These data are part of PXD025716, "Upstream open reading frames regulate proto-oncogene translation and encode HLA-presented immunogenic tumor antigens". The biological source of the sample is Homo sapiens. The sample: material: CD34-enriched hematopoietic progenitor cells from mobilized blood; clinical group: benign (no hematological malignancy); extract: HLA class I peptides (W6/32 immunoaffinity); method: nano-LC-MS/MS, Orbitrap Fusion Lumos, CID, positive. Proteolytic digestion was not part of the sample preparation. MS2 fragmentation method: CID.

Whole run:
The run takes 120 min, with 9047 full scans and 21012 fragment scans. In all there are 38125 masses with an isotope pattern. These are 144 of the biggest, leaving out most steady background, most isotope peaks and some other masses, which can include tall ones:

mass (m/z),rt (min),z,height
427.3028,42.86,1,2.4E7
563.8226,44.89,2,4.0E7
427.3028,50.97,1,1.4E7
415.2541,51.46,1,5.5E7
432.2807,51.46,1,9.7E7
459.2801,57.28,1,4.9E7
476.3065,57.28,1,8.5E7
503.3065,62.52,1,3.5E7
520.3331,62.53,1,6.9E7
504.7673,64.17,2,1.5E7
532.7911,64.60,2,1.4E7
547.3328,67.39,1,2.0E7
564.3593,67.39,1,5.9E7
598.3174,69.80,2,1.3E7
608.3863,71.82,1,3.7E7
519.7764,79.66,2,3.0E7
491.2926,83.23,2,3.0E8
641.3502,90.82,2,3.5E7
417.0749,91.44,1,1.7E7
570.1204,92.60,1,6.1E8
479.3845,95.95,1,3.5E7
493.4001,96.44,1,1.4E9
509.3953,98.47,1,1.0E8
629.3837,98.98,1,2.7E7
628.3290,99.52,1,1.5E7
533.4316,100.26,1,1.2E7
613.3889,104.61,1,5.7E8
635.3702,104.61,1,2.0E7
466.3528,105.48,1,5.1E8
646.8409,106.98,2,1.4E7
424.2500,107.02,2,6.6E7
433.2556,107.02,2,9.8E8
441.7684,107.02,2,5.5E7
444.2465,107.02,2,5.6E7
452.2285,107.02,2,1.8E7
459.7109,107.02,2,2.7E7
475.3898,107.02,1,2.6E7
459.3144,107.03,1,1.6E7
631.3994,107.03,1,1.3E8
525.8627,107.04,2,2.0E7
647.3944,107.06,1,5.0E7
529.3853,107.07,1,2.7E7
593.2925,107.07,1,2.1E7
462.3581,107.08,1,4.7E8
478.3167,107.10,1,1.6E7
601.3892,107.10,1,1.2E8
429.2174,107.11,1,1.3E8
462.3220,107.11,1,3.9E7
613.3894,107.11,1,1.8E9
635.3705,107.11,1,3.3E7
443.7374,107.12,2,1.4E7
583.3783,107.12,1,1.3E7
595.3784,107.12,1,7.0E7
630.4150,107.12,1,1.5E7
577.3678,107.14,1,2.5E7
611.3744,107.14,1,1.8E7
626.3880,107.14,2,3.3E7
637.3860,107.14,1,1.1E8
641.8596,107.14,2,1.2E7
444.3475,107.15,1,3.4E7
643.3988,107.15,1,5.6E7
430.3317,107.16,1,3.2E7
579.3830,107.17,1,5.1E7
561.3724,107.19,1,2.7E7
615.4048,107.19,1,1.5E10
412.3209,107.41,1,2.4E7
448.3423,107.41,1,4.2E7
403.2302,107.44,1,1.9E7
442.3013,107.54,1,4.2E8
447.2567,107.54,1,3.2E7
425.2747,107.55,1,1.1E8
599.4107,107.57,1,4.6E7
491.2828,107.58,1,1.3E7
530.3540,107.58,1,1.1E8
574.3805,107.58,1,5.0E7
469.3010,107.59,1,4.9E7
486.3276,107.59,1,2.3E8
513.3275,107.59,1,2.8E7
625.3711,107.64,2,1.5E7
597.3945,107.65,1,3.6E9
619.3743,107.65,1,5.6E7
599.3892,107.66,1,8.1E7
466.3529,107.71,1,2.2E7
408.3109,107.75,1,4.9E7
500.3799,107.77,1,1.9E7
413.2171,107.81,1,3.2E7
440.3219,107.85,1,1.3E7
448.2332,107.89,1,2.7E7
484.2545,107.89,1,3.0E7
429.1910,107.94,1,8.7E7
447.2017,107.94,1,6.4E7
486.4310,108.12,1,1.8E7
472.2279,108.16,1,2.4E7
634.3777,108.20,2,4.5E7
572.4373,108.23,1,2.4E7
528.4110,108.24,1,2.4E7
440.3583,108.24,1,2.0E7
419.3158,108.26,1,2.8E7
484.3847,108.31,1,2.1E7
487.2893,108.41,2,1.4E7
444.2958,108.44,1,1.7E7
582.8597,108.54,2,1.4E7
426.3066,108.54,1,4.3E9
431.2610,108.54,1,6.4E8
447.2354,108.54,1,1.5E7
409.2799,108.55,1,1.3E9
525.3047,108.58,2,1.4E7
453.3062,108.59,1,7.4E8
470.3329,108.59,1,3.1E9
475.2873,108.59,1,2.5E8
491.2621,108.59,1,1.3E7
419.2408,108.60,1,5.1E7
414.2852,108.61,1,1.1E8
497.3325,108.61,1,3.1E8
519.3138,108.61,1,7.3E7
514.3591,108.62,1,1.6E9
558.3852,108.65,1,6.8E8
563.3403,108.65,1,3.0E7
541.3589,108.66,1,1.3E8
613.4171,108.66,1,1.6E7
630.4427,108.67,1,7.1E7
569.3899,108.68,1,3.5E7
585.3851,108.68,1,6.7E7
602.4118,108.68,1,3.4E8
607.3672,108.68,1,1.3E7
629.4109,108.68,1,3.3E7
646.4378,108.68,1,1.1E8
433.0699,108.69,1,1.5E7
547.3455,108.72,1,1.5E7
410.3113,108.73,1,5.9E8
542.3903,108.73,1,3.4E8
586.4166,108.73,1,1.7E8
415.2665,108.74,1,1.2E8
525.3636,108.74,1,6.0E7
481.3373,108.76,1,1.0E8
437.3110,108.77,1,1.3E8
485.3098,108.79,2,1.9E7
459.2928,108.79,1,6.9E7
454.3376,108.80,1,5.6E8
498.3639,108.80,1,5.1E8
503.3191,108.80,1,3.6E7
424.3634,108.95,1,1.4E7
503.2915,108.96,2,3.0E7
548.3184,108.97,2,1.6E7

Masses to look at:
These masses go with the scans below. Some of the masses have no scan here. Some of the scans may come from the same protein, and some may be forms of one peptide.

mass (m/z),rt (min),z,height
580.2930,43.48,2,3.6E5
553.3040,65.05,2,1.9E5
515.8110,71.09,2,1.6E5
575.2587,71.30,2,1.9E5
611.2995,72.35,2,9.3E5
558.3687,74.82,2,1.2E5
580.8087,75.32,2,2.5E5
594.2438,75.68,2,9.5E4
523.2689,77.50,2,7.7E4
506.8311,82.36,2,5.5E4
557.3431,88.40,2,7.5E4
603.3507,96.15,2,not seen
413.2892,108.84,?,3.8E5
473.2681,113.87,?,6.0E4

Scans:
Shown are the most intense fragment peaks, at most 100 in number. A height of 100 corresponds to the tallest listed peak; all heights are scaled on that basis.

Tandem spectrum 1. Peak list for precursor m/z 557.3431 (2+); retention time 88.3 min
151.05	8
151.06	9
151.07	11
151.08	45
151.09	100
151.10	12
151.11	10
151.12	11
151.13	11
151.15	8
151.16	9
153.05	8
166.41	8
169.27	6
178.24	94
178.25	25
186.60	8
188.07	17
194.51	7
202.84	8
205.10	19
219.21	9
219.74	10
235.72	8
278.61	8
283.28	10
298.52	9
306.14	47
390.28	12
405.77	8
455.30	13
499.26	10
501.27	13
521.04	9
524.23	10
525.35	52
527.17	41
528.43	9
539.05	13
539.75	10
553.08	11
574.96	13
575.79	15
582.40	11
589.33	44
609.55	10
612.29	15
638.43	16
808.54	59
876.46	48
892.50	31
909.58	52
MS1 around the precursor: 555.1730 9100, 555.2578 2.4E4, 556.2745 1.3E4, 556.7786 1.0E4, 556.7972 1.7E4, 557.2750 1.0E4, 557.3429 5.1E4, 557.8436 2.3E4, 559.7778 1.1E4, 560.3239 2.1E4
Peak assignments:
| m/z | ion |
|---|---|
| 808.54 | b8 |
| 525.35 | b5 |
| 909.58 | b9 |
| 306.14 | y2 |
| 589.33 | y5 |
| 205.10 | y1 |
| 638.43 | b6 |
| 455.30 | b9++ |
Likeliest peptide: RVLGVLGLTW (highly likely, 90%)

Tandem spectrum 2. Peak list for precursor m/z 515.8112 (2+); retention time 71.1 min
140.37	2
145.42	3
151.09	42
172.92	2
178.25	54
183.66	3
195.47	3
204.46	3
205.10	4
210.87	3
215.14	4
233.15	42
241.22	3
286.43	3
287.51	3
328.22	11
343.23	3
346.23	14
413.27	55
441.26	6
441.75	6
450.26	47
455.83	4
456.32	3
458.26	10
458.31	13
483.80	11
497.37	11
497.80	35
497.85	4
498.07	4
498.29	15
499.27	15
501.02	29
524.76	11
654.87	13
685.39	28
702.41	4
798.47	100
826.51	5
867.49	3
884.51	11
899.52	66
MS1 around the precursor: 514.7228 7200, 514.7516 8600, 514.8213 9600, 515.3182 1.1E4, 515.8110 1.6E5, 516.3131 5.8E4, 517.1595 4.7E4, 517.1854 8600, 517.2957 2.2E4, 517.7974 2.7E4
Peak assignments:
| m/z | ion |
|---|---|
| 798.47 | b7 |
| 899.52 | b8 |
| 450.26 | b8++ |
| 233.15 | y2 |
| 685.39 | b6 |
| 346.23 | y3 |
| 328.22 | y3-H2O |
| 884.51 | y8-H2O |
| 458.26 | b4 |
| 441.75 | b8-NH3++ |
| 441.26 | b8-H2O++ |
| 215.14 | y2-H2O |
| 702.41 | y6 |
Likeliest peptide: KSLENILTL (highly likely, 90%)

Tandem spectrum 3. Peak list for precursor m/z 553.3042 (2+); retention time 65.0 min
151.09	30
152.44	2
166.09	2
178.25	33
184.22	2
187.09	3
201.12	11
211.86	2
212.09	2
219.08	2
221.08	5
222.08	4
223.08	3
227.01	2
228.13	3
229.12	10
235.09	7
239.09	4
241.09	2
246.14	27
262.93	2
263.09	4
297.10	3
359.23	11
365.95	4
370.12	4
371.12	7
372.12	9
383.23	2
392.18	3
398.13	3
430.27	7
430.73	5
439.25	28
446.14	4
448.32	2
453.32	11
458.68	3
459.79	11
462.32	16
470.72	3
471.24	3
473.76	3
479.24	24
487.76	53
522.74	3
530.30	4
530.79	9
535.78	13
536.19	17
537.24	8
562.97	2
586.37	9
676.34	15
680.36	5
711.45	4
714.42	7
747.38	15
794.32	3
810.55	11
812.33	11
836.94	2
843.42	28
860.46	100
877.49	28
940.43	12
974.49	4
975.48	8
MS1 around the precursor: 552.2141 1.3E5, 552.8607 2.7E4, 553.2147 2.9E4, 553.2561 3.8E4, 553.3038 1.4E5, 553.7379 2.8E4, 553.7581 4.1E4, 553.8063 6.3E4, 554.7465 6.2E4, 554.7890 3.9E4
Peak assignments:
| m/z | ion |
|---|---|
| 860.46 | b7 |
| 487.76 | b8++ |
| 439.25 | y7++ |
| 877.49 | y7 |
| 246.14 | y2 |
| 479.24 | b8-NH3++ |
| 676.34 | b5 |
| 747.38 | b6 |
| 201.12 | a2 |
| 359.23 | y3 |
| 229.12 | b2 |
| 586.37 | y5 |
| 430.27 | y4 |
| 714.42 | y6 |
| 430.73 | b7++ |
| 974.49 | b8 |
| 228.13 | y2-H2O |
| 392.18 | b3 |
Likeliest peptide: DIYQRALNL (almost certain, 99%)

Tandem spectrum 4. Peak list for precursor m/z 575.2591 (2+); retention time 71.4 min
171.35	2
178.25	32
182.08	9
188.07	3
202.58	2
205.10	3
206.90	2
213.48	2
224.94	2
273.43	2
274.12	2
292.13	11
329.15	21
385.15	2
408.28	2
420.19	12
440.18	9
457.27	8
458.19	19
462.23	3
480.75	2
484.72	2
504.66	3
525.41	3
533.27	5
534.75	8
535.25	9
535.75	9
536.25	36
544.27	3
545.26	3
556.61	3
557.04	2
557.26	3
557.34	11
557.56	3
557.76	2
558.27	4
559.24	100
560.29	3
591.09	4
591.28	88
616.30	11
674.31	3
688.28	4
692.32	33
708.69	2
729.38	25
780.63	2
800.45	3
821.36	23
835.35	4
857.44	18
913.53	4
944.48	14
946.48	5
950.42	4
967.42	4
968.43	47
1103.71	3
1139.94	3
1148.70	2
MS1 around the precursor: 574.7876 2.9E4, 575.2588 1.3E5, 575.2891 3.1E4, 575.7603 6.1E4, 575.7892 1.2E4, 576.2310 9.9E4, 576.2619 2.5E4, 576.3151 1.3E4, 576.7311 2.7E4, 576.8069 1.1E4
Peak assignments:
| m/z | ion |
|---|---|
| 559.24 | y4 |
| 591.28 | b5 |
| 968.43 | b8 |
| 692.32 | b6 |
| 821.36 | b7 |
| 329.15 | y2 |
| 458.19 | y3 |
| 440.18 | y3-H2O |
| 182.08 | y1 |
| 688.28 | y5 |
| 835.35 | y6 |
| 950.42 | b8-H2O |
| 674.31 | b6-H2O |
| 462.23 | b4 |
Likeliest peptide: VSQFETEFY (almost certain, 99%)
Probably mixed in: RMWAAIQSW (2+, m/z 574.79): y1 205.10, y2 292.13, y3 420.19, y4 533.27, b4 545.26, b5 616.30, b6 729.38, b7 857.44, b8 944.48

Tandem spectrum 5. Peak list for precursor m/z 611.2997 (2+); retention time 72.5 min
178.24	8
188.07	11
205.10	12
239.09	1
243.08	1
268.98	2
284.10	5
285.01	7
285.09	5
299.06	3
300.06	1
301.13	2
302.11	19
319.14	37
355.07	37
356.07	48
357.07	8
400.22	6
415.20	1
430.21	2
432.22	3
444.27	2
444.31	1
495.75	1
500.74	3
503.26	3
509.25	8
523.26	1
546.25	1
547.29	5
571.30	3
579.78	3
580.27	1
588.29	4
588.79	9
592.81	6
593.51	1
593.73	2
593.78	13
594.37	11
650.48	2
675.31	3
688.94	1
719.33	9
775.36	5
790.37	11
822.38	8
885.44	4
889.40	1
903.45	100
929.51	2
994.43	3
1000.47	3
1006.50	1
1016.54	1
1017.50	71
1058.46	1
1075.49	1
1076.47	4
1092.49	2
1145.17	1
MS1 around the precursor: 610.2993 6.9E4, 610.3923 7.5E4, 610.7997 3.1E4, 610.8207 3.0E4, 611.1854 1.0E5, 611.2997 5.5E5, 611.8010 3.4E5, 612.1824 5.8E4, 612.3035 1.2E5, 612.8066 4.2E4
Peak assignments:
| m/z | ion |
|---|---|
| 903.45 | b9 |
| 1017.50 | b10 |
| 319.14 | y2 |
| 302.11 | y2-NH3 |
| 205.10 | y1 |
| 790.37 | b8 |
| 719.33 | b7 |
| 822.38 | y7 |
| 509.25 | b10++ |
| 400.22 | b4 |
| 547.29 | b5 |
| 885.44 | b9-H2O |
| 1076.47 | y10-NH3 |
| 675.31 | y6 |
| 994.43 | y9 |
| 432.22 | y3 |
| 503.26 | y4 |
| 1000.47 | b10-NH3 |
| 500.74 | b10-NH3++ |
| 301.13 | y2-H2O |
| 415.20 | y3-NH3 |
| 1075.49 | y10-H2O |
Likeliest peptide: KVGDFGDAINW (almost certain, 99%)

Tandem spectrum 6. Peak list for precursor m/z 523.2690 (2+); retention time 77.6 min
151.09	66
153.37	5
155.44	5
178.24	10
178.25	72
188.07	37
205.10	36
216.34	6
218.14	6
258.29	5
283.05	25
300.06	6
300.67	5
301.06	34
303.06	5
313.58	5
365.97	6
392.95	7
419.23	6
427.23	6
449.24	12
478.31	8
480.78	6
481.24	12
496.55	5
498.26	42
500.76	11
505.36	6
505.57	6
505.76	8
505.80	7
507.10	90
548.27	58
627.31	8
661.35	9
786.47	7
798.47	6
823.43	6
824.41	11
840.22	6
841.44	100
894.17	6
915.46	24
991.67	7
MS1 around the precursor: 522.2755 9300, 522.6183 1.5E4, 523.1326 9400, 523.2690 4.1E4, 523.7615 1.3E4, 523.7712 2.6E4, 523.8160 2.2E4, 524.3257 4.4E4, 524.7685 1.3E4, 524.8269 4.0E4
Peak assignments:
| m/z | ion |
|---|---|
| 841.44 | b9 |
| 548.27 | y4 |
| 498.26 | b6 |
| 205.10 | y1 |
| 481.24 | b6-NH3 |
| 824.41 | b9-NH3 |
| 661.35 | y5 |
| 627.31 | b7 |
| 419.23 | y3 |
| 823.43 | b9-H2O |
Likeliest peptide: AAAGNIETLW (highly likely, 90%)

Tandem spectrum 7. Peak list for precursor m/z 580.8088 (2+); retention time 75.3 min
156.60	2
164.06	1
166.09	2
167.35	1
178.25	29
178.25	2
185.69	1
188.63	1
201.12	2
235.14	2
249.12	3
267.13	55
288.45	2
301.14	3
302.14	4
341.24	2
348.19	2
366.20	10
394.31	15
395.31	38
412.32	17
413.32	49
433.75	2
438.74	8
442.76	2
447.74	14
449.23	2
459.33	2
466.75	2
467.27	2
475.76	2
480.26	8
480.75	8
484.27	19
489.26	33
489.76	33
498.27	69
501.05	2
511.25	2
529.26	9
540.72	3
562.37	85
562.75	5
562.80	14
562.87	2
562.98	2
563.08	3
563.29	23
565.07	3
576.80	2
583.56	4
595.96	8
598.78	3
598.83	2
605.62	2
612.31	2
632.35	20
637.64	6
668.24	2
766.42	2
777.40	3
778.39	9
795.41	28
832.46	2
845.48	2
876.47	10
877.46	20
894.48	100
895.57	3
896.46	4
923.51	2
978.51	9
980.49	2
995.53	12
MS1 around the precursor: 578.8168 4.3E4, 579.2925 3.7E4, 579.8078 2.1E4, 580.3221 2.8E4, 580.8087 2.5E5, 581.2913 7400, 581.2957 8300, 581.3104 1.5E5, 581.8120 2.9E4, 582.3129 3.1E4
Peak assignments:
| m/z | ion |
|---|---|
| 894.48 | b7 |
| 498.27 | b8++ |
| 267.13 | y2 |
| 489.76 | b8-H2O++ isotope |
| 489.26 | b8-H2O++ |
| 795.41 | b6 |
| 632.35 | b5 |
| 877.46 | b7-NH3 |
| 447.74 | b7++ |
| 995.53 | b8 |
| 366.20 | y3 |
| 876.47 | b7-H2O |
| 978.51 | b8-NH3 |
| 778.39 | b6-NH3 |
| 529.26 | y4 |
| 438.74 | b7-H2O++ |
| 249.12 | y2-H2O |
| 777.40 | b6-H2O |
| 166.09 | y1 |
| 348.19 | y3-H2O |
| 511.25 | y4-H2O |
| 201.12 | internal VT |
Likeliest peptide: QSRFLYVTF (almost certain, 99%)

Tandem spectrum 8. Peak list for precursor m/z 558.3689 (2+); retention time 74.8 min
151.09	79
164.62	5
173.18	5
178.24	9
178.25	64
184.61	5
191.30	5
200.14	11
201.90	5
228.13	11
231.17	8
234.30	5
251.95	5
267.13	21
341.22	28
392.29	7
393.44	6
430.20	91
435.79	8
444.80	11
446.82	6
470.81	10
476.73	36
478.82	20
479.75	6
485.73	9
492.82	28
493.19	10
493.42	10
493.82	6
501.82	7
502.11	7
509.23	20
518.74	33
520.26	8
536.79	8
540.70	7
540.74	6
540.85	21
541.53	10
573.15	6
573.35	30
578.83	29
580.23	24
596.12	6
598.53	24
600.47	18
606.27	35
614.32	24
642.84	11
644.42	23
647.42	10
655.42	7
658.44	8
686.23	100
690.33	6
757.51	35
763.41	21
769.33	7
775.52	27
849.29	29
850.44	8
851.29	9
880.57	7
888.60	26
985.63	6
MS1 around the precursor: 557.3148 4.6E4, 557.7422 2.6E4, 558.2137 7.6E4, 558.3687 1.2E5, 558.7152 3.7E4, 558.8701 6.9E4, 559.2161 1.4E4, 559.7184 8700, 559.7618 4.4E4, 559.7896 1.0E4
Peak assignments:
| m/z | ion |
|---|---|
| 492.82 | b8++ |
| 341.22 | b3 |
| 775.52 | y6 |
| 888.60 | y7 |
| 200.14 | a2 |
| 444.80 | y7++ |
| 228.13 | b2 |
| 647.42 | y5 |
| 231.17 | y2 |
Likeliest peptide: NLLKRFLVL (highly likely, 90%)

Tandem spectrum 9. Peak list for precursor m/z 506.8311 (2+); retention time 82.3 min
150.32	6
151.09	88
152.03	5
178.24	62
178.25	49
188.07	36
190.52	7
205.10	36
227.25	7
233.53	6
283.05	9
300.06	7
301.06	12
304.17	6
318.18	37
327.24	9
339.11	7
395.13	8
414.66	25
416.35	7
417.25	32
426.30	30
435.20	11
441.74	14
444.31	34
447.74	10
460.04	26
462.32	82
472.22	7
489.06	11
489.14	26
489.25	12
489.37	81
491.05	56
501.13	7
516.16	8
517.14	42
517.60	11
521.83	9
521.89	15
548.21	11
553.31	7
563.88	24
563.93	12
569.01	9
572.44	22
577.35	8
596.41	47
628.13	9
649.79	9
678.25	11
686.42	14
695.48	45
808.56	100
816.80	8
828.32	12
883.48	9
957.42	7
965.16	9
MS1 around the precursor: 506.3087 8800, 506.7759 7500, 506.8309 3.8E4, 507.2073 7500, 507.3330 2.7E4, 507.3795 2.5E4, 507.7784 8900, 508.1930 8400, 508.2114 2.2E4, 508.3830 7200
Peak assignments:
| m/z | ion |
|---|---|
| 808.56 | b8 |
| 596.41 | b6 |
| 695.48 | b7 |
| 318.18 | y2 |
| 205.10 | y1 |
| 417.25 | y3 |
| 426.30 | b4 |
| 686.42 | y6 |
| 327.24 | b3 |
Likeliest peptide: KVVVGIVLW (almost certain, 99%)

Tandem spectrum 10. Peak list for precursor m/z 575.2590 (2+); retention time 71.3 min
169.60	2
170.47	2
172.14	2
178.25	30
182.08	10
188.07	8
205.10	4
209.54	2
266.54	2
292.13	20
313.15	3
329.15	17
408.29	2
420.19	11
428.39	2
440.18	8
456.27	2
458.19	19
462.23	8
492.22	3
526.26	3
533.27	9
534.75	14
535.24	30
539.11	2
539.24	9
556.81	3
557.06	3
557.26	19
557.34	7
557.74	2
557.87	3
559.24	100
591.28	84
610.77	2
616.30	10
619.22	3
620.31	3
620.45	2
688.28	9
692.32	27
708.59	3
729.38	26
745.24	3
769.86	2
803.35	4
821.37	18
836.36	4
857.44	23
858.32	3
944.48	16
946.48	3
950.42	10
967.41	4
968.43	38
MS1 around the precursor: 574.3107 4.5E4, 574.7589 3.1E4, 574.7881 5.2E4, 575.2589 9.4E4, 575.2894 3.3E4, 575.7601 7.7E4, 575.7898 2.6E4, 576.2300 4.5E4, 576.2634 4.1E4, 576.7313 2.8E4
Same precursor as scan 4 and at about the same time. Shared peaks include scan 4's b6, b7, b8, y1, y2, y3, y4 and y5.
Peak assignments:
| m/z | ion |
|---|---|
| 559.24 | y4 |
| 591.28 | b5 |
| 968.43 | b8 |
| 692.32 | b6 |
| 458.19 | y3 |
| 821.37 | b7 |
| 329.15 | y2 |
| 950.42 | b8-H2O |
| 182.08 | y1 |
| 688.28 | y5 |
| 440.18 | y3-H2O |
| 462.23 | b4 |
| 803.35 | b7-H2O |
Likeliest peptide: VSQFETEFY (almost certain, 99%)
Probably mixed in: RMWAAIQSW (2+, m/z 574.79): y1 205.10, y2 292.13, y3 420.19, y4 533.27, b5 616.30, b6 729.38, b7 857.44, b8 944.48

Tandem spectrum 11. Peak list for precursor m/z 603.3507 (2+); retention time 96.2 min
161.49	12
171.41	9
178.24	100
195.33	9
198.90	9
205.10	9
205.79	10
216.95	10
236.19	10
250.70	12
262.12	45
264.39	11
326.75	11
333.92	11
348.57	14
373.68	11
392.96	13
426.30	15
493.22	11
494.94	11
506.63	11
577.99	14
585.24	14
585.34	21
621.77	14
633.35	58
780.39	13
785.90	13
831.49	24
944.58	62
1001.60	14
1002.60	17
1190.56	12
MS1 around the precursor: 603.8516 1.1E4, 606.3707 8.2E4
Peak assignments:
| m/z | ion |
|---|---|
| 944.58 | b8 |
| 262.12 | y2 |
| 831.49 | b7 |
| 1002.60 | b9 isotope |
| 426.30 | b4 |
| 1001.60 | b9 |
| 780.39 | y6 |
| 205.10 | y1 |
Likeliest peptide: KALIYEIIGW (highly likely, 90%)

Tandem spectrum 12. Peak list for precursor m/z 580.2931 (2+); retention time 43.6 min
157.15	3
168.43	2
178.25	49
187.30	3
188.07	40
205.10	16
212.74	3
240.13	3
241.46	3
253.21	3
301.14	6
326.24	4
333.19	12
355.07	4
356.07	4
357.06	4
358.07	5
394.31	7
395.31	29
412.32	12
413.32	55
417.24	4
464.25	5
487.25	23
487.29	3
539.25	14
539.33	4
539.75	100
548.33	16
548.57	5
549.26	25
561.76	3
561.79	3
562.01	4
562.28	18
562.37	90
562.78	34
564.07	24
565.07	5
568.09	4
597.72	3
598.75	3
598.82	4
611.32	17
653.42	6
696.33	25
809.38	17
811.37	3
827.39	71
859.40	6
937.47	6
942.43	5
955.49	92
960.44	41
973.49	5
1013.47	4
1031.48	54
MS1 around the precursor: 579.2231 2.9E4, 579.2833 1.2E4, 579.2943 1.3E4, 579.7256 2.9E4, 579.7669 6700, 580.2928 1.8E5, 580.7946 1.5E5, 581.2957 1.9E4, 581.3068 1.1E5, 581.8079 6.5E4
Peak assignments:
| m/z | ion |
|---|---|
| 955.49 | b8 |
| 827.39 | b7 |
| 1031.48 | y8 |
| 960.44 | y7 |
| 549.26 | y4 |
| 696.33 | y5 |
| 611.32 | b5 |
| 809.38 | b7-H2O |
| 205.10 | y1 |
| 333.19 | y2 |
| 937.47 | b8-H2O |
| 859.40 | y6 |
| 464.25 | b4 |
| 942.43 | y7-H2O |
| 1013.47 | y8-H2O |
Likeliest peptide: KATYFSEKW (almost certain, 99%)

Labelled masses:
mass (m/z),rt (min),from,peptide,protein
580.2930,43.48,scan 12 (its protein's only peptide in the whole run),KATYFSEKW,COMMD7 (rests on one peptide)
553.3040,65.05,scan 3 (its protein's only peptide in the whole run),DIYQRALNL,VPS13B (rests on one peptide)
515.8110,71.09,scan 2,KSLENILTL,FBH1
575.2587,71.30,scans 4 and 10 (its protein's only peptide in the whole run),VSQFETEFY,VPS41 (rests on one peptide)
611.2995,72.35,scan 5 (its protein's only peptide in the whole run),KVGDFGDAINW,LARP1 (rests on one peptide)
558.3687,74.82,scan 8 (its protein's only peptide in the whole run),NLLKRFLVL,MARK3 (rests on one peptide)
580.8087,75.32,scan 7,QSRFLYVTF,FBH1
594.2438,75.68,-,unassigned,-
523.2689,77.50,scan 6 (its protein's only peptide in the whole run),AAAGNIETLW,CTSW (rests on one peptide)
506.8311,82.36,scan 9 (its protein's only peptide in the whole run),KVVVGIVLW,AIFM1 (rests on one peptide)
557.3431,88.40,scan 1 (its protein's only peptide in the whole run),RVLGVLGLTW,SLC9A1 (rests on one peptide)
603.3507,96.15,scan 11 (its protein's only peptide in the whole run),KALIYEIIGW,IFT70B (or a close relative) (rests on one peptide)
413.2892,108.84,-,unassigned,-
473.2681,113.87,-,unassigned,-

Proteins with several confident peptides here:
- Scans 2 and 7: 2 peptides of F-box DNA helicase 1 (FBH1, Q8NFZ0). These scans cover residues 482-490 and 933-941 of its 1043 residues.